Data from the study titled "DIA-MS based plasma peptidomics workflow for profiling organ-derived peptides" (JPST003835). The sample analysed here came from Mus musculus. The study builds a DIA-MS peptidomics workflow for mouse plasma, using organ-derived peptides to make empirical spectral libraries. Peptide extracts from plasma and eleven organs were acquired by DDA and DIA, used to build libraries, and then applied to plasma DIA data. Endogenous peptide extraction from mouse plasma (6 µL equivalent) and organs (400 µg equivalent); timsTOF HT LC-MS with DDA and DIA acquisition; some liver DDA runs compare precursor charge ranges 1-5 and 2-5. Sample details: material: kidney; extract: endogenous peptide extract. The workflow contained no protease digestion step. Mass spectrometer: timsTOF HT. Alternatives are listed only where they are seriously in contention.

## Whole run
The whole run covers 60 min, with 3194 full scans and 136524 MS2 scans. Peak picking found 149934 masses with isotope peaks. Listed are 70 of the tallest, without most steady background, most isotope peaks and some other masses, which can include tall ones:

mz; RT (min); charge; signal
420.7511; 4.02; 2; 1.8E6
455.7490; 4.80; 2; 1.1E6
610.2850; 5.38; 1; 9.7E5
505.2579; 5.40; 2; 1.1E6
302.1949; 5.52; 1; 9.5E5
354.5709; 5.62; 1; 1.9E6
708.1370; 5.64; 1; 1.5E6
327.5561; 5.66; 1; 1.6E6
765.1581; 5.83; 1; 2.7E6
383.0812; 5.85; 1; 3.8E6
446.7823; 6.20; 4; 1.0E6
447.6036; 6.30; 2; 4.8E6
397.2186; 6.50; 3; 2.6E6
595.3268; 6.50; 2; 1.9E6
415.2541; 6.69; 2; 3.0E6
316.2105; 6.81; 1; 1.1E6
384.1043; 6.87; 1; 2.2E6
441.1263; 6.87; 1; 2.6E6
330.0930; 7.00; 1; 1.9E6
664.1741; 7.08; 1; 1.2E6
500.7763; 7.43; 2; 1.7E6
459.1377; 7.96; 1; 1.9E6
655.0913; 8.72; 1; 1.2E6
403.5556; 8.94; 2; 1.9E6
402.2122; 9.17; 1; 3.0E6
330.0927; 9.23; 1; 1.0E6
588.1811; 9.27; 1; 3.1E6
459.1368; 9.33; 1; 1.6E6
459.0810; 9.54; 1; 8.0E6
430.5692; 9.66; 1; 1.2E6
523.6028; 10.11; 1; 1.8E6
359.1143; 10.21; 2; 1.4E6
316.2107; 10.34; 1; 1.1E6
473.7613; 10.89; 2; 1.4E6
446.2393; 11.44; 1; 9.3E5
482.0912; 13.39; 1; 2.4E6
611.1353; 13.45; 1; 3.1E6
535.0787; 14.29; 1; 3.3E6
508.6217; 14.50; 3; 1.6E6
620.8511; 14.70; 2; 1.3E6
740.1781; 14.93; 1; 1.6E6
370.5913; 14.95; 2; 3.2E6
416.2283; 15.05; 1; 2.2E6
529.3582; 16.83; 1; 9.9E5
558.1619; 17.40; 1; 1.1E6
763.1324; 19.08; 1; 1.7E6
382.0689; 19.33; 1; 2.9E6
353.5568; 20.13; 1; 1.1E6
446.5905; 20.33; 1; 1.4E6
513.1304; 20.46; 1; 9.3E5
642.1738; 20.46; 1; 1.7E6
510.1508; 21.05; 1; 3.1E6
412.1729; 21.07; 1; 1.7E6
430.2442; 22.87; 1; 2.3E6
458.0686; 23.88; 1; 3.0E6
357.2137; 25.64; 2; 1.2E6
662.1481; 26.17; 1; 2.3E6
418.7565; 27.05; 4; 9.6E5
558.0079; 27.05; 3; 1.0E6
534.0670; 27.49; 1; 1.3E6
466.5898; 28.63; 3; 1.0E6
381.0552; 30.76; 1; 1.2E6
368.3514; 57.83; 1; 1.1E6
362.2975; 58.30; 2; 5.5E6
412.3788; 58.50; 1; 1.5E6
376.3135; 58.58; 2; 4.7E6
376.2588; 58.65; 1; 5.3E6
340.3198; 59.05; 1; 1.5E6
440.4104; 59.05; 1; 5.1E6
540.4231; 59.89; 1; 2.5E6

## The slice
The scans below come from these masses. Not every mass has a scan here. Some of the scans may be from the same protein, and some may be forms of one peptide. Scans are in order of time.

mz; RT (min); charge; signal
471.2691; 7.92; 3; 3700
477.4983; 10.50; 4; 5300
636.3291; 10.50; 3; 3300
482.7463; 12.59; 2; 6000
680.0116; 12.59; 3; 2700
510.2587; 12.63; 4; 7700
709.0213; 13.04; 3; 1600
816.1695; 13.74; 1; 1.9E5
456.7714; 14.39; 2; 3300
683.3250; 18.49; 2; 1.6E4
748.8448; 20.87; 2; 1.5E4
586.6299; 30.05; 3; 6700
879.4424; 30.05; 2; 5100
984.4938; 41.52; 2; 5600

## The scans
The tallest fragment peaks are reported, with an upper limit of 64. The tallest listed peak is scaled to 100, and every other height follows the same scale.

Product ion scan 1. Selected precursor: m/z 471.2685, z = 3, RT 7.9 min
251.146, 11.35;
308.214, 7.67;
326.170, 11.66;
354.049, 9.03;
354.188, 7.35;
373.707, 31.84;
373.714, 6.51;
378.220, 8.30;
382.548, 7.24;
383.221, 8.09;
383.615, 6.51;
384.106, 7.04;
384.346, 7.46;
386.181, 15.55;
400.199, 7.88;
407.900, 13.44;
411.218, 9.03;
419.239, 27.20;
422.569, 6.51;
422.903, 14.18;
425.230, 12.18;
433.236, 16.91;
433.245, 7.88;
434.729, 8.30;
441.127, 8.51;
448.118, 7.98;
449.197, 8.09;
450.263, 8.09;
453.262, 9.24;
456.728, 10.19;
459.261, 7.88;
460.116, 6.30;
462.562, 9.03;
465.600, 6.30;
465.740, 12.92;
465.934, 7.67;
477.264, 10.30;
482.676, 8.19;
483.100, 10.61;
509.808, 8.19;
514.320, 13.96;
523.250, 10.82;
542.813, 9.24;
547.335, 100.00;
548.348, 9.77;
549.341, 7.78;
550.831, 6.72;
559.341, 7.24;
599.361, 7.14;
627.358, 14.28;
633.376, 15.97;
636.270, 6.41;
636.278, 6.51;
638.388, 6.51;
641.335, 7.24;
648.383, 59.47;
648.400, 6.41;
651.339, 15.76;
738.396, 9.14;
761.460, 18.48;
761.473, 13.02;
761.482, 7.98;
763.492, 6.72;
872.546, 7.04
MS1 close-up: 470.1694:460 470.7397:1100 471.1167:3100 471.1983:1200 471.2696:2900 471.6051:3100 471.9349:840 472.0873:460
Match: HTFHKLTPFRK [firm, 98%]
From: Spermatogenesis-associated protein 13 (Spata13, Q5DU57)
Ion assignments: b5^2+ at 326.17 | b6-18^2+ at 373.71 | b3 at 386.18 | b7^2+ at 433.24 | int(LTPF) at 459.26 | parent-17^3+ at 465.60 | parent-17^3+ M+1 at 465.93 | b4 at 523.25 | y4 at 547.34 | y5 at 648.38 | b5 at 651.34 | y6 at 761.47 | y7-17 at 872.55

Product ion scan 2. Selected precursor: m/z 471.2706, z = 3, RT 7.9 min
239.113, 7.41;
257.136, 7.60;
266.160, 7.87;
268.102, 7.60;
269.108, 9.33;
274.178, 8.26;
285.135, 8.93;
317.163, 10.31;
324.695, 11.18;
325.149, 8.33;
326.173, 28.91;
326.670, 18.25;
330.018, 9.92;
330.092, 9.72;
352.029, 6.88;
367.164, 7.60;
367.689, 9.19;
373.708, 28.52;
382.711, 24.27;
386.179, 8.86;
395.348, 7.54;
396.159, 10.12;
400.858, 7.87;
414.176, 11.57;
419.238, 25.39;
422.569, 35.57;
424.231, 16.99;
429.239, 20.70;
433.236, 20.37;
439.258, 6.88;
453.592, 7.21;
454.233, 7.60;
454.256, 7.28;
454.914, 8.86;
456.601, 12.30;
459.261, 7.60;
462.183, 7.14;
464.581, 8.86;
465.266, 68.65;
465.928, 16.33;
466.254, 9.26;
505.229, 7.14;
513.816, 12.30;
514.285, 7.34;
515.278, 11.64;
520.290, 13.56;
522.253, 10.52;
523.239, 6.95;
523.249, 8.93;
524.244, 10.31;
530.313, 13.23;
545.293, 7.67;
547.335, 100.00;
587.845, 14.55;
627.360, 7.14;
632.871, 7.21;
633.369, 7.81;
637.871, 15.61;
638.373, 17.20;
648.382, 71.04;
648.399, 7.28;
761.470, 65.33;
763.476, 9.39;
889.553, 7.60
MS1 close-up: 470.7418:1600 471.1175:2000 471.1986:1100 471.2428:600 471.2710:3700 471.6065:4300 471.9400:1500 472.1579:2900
The same precursor as scan 1 and at about the same time. Shared peaks include that scan's b3, b4, b5^2+, b7^2+, y4, y5 and y6.
Match: HTFHKLTPFRK [firm, 99%]
From: Spermatogenesis-associated protein 13 (Spata13, Q5DU57)
Ion assignments: b2 at 239.11 | int(HK) at 266.16 | int(FH) at 285.14 | b5-18^2+ at 317.16 | y5^2+ at 324.70 | b5^2+ at 326.17 | b6-18^2+ at 373.71 | b6^2+ at 382.71 | b3 at 386.18 | b7-18^2+ at 424.23 | b7^2+ at 433.24 | int(LTPF) at 459.26 | parent-18^3+ at 465.27 | b4-18 at 505.23 | y8^2+ at 513.82 | b4 at 523.24 | y4-17 at 530.31 | y4 at 547.34 | y10^2+ at 637.87 | y10^2+ M+1 at 638.37 | y5 at 648.38 | y6 at 761.47 | y7 at 889.55

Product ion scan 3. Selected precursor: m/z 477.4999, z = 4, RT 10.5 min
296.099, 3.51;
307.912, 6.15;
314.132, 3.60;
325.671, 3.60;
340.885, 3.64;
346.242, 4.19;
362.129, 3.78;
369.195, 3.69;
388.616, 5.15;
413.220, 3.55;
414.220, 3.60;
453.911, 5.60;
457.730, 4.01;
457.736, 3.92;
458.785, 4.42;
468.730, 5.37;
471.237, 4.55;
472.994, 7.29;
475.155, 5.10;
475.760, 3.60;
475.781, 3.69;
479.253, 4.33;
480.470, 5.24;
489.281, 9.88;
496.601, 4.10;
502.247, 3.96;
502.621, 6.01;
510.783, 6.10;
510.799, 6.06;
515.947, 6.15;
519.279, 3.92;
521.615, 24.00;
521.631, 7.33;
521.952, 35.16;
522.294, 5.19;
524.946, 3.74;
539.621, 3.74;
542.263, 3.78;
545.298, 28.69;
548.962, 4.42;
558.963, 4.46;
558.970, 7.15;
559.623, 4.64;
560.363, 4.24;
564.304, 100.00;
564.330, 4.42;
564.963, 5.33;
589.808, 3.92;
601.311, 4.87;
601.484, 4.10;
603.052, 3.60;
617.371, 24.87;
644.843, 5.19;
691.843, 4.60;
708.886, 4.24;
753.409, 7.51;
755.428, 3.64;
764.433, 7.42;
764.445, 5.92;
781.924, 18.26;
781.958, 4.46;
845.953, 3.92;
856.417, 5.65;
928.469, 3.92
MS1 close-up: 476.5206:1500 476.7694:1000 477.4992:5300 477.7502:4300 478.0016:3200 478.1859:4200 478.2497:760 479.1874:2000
Match: DTGAGSIREAGGAFGKREK [good, 90%]
From: ATPase inhibitor, mitochondrial (Atp5if1, O35143)
Ion assignments: parent-18^4+ at 472.99 | y10^2+ at 510.78 | y15^3+ at 521.62 | y15^3+ M+1 at 521.95 | y16^3+ at 545.30 | y17^3+ at 564.30 | y5 at 617.37 | y12-17^2+ at 644.84 | y14^2+ at 753.41 | y6 at 764.45 | y15^2+ at 781.92 | y17^2+ at 845.95

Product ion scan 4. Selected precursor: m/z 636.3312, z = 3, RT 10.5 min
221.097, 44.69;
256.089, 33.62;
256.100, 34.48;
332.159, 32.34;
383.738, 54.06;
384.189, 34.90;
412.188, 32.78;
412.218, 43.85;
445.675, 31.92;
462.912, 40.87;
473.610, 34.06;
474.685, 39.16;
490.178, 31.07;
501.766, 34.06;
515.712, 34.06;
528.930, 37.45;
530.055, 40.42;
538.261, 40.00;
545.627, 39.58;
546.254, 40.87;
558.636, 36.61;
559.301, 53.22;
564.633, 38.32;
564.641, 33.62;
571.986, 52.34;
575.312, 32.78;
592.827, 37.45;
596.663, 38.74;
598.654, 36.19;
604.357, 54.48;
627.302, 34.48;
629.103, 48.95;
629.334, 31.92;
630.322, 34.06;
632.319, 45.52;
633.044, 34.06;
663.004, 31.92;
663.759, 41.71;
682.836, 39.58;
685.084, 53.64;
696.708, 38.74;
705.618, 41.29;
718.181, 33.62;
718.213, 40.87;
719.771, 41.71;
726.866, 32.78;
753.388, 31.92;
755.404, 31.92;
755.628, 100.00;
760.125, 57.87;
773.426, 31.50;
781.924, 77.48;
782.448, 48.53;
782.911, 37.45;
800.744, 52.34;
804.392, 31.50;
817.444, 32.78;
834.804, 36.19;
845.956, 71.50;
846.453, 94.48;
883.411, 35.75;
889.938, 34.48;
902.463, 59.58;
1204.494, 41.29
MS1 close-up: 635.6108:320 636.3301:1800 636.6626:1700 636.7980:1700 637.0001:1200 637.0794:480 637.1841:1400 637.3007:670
Match: DTGAGSIREAGGAFGKREK [tentative, 60%]
From: ATPase inhibitor, mitochondrial (Atp5if1, O35143), if the peptide is right
Ion assignments: b3-18 at 256.09 | y11^2+ at 575.31 | parent-18^3+ at 630.32 | y15^2+ at 781.92 | y16^2+ at 817.44 | y17^2+ at 845.96 | y17^2+ M+1 at 846.45

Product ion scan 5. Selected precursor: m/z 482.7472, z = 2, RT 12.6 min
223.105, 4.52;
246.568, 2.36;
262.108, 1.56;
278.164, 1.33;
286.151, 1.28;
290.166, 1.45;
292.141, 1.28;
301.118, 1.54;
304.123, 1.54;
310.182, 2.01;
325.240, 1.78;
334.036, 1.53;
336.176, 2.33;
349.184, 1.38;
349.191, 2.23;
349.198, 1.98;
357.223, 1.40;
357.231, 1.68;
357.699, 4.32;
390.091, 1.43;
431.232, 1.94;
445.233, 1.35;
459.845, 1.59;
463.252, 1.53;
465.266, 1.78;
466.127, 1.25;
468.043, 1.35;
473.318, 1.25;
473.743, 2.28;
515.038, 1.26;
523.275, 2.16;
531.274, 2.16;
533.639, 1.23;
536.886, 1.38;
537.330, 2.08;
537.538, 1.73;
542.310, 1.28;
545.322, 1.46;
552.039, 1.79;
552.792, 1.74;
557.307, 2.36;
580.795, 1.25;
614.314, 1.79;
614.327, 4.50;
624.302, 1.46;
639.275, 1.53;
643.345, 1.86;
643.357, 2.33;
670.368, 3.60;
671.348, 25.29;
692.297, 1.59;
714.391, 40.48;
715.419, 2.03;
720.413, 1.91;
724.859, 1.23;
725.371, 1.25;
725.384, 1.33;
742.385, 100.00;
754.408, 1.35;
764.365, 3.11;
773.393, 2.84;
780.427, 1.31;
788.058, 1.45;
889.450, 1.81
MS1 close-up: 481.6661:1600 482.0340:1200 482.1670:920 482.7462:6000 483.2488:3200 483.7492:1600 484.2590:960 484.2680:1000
Match: SIREAGGAFG [firm, 99%]
From: ATPase inhibitor, mitochondrial (Atp5if1, O35143)
Ion assignments: y2 at 223.11 | int(RE) at 286.15 | b7^2+ at 336.18 | b3 at 357.22 | b9^2+ at 445.23 | parent-18^2+ at 473.74 | b5 at 557.31 | b6 at 614.33 | b7 at 671.35 | a8 at 714.39 | b8 at 742.39 | y8 at 764.37 | b9 at 889.45

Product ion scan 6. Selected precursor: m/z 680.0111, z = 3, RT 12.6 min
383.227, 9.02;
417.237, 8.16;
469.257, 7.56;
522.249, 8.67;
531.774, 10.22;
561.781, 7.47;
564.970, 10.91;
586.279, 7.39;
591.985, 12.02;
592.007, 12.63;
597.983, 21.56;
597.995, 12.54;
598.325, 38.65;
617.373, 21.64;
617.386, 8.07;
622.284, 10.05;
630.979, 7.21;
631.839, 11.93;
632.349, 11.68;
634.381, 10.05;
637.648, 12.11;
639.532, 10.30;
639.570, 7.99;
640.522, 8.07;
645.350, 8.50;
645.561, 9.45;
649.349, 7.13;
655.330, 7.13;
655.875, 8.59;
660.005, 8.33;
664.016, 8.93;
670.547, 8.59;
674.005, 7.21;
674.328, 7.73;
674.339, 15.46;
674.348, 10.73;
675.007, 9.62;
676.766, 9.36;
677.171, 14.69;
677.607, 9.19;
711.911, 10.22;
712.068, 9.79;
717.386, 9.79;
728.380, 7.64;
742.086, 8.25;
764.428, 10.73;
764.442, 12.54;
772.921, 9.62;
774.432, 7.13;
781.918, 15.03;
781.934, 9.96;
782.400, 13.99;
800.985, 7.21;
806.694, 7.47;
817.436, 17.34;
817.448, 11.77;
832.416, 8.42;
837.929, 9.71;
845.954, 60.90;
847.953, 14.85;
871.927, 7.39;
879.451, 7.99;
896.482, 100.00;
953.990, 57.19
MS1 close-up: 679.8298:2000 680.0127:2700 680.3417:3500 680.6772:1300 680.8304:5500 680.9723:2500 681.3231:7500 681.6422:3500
Compared with scan 3, this peptide measures about 131.04 Da heavier. The peaks in common include scan 3's y5, y6, y15^2+ and y17^2+.
Match: MDTGAGSIREAGGAFGKREK [good, 90%]
From: ATPase inhibitor, mitochondrial (Atp5if1, O35143)
Ion assignments: y18^3+ at 597.98 | y5 at 617.37 | parent-18^3+ at 674.01 | parent-17^3+ at 674.34 | y6 at 764.44 | y15-18^2+ at 772.92 | y15^2+ at 781.92 | y16^2+ at 817.44 | y17^2+ at 845.95 | y18^2+ at 896.48 | y19^2+ at 953.99

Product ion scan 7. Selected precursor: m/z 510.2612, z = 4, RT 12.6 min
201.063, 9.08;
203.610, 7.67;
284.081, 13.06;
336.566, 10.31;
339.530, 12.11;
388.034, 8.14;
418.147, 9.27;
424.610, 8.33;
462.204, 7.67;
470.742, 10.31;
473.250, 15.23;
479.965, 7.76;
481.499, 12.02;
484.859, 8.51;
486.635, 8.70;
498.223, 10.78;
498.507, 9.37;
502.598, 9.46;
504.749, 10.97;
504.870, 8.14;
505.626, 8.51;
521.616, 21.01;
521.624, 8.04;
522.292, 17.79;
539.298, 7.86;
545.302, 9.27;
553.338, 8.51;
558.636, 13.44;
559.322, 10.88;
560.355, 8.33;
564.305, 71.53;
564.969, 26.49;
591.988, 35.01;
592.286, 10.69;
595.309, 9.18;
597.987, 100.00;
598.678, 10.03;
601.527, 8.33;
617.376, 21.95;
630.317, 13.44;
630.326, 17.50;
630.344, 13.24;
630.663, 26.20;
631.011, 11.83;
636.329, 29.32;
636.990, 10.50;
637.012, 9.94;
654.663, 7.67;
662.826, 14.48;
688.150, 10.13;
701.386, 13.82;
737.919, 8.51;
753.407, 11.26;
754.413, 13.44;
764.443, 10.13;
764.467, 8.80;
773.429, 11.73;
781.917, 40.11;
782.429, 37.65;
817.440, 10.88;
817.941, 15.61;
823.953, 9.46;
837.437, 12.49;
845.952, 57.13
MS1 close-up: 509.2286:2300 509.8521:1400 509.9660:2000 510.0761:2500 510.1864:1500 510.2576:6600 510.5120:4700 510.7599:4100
Same neutral mass as scan 6, in a different charge state and at about the same time. Recurring here: scan 6's y5, y6, y15^2+, y16^2+, y17^2+ and y18^3+.
Match: MDTGAGSIREAGGAFGKREK [good, 90%]
From: ATPase inhibitor, mitochondrial (Atp5if1, O35143)
Ion assignments: y15^3+ at 521.62 | y16^3+ at 545.30 | y4 at 560.36 | y17^3+ at 564.31 | y18^3+ at 597.99 | y5 at 617.38 | y19^3+ at 636.33 | y13-17^2+ at 701.39 | y14^2+ at 753.41 | y6 at 764.44 | y15^2+ at 781.92 | y16^2+ at 817.44 | y16^2+ M+1 at 817.94 | y17-17^2+ at 837.44 | y17^2+ at 845.95

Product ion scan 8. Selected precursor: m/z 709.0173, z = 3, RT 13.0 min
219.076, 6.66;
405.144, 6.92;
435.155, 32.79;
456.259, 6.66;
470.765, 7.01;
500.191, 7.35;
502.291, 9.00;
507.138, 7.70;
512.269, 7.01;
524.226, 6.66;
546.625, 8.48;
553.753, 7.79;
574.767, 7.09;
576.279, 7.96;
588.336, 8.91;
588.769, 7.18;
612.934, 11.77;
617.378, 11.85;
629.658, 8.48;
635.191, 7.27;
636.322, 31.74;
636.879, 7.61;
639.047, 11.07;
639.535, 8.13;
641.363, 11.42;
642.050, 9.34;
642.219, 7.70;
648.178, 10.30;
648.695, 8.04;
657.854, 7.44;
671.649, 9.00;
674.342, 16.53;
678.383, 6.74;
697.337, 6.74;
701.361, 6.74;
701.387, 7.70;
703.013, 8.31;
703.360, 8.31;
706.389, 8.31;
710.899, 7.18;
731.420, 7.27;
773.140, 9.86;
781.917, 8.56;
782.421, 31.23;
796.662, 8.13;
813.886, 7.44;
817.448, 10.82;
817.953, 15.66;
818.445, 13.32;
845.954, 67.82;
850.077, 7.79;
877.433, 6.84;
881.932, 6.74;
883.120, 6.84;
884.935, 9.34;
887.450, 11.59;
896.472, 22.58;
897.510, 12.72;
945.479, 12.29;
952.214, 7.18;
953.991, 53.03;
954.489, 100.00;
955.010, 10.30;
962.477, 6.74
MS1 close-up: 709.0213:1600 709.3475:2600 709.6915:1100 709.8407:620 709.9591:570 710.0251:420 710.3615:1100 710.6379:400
Relative to scan 7, the neutral mass is about 87.01 Da heavier. The peaks in common include scan 7's y5, y15^2+, y16^2+ and y17^2+.
Match: SMDTGAGSIREAGGAFGKREK [good, 90%]
From: ATPase inhibitor, mitochondrial (Atp5if1, O35143)
Ion assignments: b2 at 219.08 | int(MDTG) at 405.14 | b4 at 435.16 | b12^2+ at 588.77 | y5 at 617.38 | y13-17^2+ at 701.39 | parent-18^3+ at 703.01 | y15^2+ at 781.92 | y16^2+ at 817.45 | y16^2+ M+1 at 817.95 | y7-17 at 818.45 | y17^2+ at 845.95 | y18^2+ at 896.47 | y19-17^2+ at 945.48 | y19^2+ at 953.99 | y19^2+ M+1 at 954.49

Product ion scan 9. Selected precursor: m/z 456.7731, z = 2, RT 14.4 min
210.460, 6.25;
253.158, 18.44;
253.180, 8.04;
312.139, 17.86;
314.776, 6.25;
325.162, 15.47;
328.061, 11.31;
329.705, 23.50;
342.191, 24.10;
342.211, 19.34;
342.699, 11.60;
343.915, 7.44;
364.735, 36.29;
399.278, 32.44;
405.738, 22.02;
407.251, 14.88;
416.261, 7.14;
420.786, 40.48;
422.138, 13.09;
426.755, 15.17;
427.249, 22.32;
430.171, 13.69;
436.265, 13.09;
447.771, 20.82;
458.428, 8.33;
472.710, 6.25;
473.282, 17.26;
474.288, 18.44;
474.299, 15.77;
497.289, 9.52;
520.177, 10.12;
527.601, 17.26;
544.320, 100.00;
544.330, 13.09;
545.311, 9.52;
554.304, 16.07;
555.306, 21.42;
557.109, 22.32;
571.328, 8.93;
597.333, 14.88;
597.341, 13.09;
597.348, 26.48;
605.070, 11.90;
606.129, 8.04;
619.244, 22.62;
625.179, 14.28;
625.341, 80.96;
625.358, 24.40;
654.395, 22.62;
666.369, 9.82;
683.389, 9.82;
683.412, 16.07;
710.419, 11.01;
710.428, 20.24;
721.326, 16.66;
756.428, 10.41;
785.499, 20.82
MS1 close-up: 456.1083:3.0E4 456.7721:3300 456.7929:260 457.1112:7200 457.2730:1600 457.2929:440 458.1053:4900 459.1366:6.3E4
Match: [Acetyl]-GLRAGGALR [firm, 98%]
From: Sulfiredoxin-1 (Srxn1, Q9D975)
Ion assignments: int(RAGG) at 342.19 | y3-17 at 342.21 | y8^2+ at 407.25 | y4 at 416.26 | parent-18^2+ at 447.77 | y5 at 473.28 | y6 at 544.32 | b6 at 554.30 | a7 at 597.35 | b7 at 625.34 | y7-17 at 683.39

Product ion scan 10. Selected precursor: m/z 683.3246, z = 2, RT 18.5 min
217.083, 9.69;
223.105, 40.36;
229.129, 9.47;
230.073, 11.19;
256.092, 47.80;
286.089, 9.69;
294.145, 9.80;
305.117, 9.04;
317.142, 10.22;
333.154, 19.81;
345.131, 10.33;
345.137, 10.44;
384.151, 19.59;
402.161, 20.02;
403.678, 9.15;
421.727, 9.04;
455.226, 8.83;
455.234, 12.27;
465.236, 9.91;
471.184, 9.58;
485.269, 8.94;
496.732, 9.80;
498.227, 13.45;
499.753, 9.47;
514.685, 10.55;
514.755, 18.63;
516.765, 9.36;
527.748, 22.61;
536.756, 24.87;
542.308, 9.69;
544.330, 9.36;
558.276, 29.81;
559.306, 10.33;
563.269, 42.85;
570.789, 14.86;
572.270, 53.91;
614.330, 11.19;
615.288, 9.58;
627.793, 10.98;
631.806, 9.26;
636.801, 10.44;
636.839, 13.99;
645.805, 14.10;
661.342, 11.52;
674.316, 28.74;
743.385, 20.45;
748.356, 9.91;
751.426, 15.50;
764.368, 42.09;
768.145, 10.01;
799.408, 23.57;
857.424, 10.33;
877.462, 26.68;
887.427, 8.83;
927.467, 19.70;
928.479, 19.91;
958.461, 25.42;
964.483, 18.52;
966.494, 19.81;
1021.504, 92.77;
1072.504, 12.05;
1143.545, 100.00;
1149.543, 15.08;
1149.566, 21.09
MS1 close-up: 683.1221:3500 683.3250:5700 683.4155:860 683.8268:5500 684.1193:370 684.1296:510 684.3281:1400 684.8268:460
Against scan 5, the neutral mass is about 401.15 Da heavier. Shared peaks include that scan's y2 and y8. Moved by the same mass, divided by the ion's charge: scan 5's b5 to 958.46 (b10 here), b7 to 1072.50 (b12 here), b7^2+ to 536.76 (b12^2+ here), b8 to 1143.55 (b13 here), b9^2+ to 645.81 (b14^2+ here).
Match: DTGAGSIREAGGAFG [firm, 99%]
From: ATPase inhibitor, mitochondrial (Atp5if1, O35143)
Ion assignments: b2 at 217.08 | y2 at 223.11 | b3-18 at 256.09 | y3 at 294.15 | y4-18 at 333.15 | b4 at 345.14 | b5-18 at 384.15 | b5 at 402.16 | b6-18 at 471.18 | b12-18^2+ at 527.75 | b12^2+ at 536.76 | b13-18^2+ at 563.27 | b13^2+ at 572.27 | b14-18^2+ at 636.80 | b14^2+ at 645.81 | parent-18^2+ at 674.32 | y8 at 764.37 | y9 at 877.46 | b9 at 887.43 | b10 at 958.46 | y10 at 964.48 | y11 at 1021.50 | b12 at 1072.50 | b13 at 1143.55 | y13 at 1149.57

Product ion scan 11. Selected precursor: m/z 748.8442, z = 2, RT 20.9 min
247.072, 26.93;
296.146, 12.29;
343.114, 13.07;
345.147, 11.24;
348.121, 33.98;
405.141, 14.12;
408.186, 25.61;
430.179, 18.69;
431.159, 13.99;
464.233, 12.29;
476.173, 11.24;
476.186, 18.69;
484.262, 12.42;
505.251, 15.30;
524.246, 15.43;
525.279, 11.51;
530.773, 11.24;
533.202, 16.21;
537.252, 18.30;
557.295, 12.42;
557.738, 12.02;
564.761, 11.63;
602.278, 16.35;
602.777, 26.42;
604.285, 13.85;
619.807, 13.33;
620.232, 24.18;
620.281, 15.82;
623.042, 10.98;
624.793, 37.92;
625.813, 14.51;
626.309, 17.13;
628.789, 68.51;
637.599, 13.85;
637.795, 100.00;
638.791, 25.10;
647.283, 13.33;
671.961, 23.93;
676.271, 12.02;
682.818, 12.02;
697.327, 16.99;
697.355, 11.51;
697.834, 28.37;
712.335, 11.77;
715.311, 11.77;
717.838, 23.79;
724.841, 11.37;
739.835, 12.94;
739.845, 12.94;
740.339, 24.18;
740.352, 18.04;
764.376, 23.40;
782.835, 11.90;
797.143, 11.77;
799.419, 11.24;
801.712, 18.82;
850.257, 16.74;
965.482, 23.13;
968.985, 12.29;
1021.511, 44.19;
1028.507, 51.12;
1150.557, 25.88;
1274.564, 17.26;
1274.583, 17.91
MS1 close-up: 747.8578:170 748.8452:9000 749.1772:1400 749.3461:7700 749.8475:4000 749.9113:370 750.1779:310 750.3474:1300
Against scan 10, this peptide measures about 131.04 Da heavier. The peaks in common include scan 10's y8 and y11. Shifted by that mass, divided by the ion's charge: scan 10's b2 to 348.12 (b3 here), b4 to 476.19 (b5 here), b5 to 533.20 (b6 here), b12^2+ to 602.28 (b13^2+ here), b13 to 1274.58 (b14 here).
Match: MDTGAGSIREAGGAFG [firm, 99%]
From: ATPase inhibitor, mitochondrial (Atp5if1, O35143)
Ion assignments: b2 at 247.07 | b3 at 348.12 | b4 at 405.14 | y5 at 408.19 | b5 at 476.19 | b6 at 533.20 | b12-18^2+ at 564.76 | b13^2+ at 602.28 | b7 at 620.23 | y14^2+ at 625.81 | b14-18^2+ at 628.79 | b14^2+ at 637.80 | b8-18 at 715.31 | parent-18^2+ at 739.84 | parent-17^2+ at 740.34 | y8 at 764.38 | y11 at 1021.51 | b14 at 1274.58

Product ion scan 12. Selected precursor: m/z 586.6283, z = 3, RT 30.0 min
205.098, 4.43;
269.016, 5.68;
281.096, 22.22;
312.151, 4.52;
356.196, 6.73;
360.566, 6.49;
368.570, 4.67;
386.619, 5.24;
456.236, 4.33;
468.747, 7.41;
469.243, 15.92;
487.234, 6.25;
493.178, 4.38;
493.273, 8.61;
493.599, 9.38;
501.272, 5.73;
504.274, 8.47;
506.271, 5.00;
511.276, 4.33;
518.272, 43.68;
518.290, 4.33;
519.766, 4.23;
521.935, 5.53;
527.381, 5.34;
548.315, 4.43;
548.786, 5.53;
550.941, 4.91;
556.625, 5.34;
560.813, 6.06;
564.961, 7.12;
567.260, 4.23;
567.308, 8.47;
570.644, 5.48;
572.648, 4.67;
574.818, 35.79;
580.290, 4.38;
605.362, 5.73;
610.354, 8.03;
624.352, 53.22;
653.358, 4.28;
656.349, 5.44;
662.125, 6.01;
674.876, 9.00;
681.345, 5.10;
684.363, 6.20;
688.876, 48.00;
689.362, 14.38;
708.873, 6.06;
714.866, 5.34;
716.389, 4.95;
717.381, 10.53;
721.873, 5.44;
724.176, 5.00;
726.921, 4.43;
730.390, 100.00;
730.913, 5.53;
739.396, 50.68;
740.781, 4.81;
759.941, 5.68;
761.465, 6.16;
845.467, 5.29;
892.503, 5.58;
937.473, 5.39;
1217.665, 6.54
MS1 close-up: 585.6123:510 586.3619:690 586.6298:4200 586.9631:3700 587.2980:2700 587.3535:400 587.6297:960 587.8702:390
Match: NGALMKPSHVIVETMM [firm, 99%]
From: Sodium- and chloride-dependent taurine transporter (Slc6a6, O35316)
Ion assignments: y2 at 281.10 | b4 at 356.20 | b9^2+ at 468.75 | b5 at 487.23 | y4-18 at 493.18 | b10^2+ at 518.27 | b11^2+ at 574.82 | b12^2+ at 624.35 | b13^2+ at 688.88 | b14-18^2+ at 730.39 | b14^2+ at 739.40

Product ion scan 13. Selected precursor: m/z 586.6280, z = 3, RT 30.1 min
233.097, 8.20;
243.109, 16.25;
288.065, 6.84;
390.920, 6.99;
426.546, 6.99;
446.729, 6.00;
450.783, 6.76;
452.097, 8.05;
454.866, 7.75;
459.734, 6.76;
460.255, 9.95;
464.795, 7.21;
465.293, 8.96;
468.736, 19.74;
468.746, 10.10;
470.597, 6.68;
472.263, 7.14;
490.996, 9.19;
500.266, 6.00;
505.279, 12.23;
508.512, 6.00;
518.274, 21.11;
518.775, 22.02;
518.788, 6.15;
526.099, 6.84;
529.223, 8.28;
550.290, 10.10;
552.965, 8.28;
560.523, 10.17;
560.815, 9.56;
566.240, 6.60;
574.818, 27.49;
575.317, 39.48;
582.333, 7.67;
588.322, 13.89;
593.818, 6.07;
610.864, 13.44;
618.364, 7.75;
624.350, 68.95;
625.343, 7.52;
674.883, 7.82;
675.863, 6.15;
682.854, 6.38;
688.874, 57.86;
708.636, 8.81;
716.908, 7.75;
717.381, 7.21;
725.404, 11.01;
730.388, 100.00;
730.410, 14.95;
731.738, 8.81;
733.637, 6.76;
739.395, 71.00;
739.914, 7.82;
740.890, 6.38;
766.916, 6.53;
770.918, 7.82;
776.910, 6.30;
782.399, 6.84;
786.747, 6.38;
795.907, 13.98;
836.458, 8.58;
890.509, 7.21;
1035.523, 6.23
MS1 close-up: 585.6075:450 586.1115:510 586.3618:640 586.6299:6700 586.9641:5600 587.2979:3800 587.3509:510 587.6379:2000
The same precursor as scan 12 and at about the same time. Recurring here: scan 12's b9^2+, b10^2+, b11^2+, b12^2+, b13^2+ and b14^2+.
Match: NGALMKPSHVIVETMM [good, 90%]
From: Sodium- and chloride-dependent taurine transporter (Slc6a6, O35316)
Ion assignments: int(TM) at 233.10 | b3 at 243.11 | b9-18^2+ at 459.73 | b9^2+ at 468.74 | b10^2+ at 518.27 | b10^2+ M+1 at 518.78 | b11^2+ at 574.82 | b12^2+ at 624.35 | b13^2+ at 688.87 | b14-18^2+ at 730.39 | b14^2+ at 739.40 | b15-18^2+ at 795.91

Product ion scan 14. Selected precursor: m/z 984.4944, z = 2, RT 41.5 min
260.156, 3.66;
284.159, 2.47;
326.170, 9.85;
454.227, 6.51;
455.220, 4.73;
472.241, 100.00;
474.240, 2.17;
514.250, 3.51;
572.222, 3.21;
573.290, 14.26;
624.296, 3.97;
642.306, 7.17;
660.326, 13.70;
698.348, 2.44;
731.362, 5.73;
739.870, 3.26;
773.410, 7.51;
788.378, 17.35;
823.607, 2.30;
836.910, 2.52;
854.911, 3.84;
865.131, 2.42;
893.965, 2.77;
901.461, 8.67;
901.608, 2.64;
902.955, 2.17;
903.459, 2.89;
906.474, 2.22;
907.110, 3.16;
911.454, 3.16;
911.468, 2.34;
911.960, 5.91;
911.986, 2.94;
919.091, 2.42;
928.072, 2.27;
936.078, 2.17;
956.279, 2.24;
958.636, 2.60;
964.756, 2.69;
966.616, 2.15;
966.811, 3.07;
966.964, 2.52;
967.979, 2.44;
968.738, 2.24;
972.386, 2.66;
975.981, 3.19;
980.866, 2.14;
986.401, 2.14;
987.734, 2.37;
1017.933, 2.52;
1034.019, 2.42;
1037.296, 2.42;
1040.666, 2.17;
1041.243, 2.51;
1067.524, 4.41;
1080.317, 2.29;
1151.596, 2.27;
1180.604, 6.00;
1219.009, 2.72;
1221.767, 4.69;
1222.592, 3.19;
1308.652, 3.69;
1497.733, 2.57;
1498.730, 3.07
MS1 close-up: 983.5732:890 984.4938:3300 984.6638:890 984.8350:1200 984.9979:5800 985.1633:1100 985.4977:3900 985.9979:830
Match: STLSDLRMYLGASTPDLQ [firm, 99%]
From: Sulfiredoxin-1 (Srxn1, Q9D975)
Ion assignments: y2 at 260.16 | b3-18 at 284.16 | int(PDL) at 326.17 | y4-18 at 454.23 | y4-17 at 455.22 | y4 at 472.24 | y5 at 573.29 | y6-18 at 642.31 | y6 at 660.33 | b13^2+ at 698.35 | y7 at 731.36 | b14-18^2+ at 739.87 | b7 at 773.41 | y8 at 788.38 | b16^2+ at 854.91 | y9 at 901.46 | b17-17^2+ at 902.96 | b17-17^2+ M+1 at 903.46 | b17^2+ at 911.45 | b17^2+ M+1 at 911.96 | parent-17^2+ at 975.98 | b9 at 1067.52 | b10 at 1180.60 | b12 at 1308.65

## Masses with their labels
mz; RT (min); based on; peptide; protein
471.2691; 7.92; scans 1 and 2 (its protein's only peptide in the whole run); HTFHKLTPFRK; Spata13 (rests on one peptide)
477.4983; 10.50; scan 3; DTGAGSIREAGGAFGKREK; Atp5if1
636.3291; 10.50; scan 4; DTGAGSIREAGGAFGKREK (uncertain); Atp5if1, if the peptide is right
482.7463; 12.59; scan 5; SIREAGGAFG; Atp5if1
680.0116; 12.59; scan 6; MDTGAGSIREAGGAFGKREK; Atp5if1
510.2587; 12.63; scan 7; MDTGAGSIREAGGAFGKREK; Atp5if1
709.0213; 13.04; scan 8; SMDTGAGSIREAGGAFGKREK; Atp5if1
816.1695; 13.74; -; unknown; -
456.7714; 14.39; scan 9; [Acetyl]-GLRAGGALR; Srxn1
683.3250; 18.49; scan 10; DTGAGSIREAGGAFG; Atp5if1
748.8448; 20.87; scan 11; MDTGAGSIREAGGAFG; Atp5if1
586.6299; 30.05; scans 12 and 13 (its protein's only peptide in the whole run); NGALMKPSHVIVETMM; Slc6a6 (rests on one peptide)
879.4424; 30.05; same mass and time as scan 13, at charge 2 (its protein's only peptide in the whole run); NGALMKPSHVIVETMM; Slc6a6 (rests on one peptide)
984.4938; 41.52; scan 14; STLSDLRMYLGASTPDLQ; Srxn1

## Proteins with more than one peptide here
- Scans 3, 5, 6, 7, 8, 10 and 11: 6 peptides of ATPase inhibitor, mitochondrial (Atp5if1, O35143). These scans cover residues 32-52 of its 106 residues. Scan 4 may belong here too.
- Scans 9 and 14: 2 peptides of Sulfiredoxin-1 (Srxn1, Q9D975). These scans cover residues 2-10 and 119-136 of its 136 residues.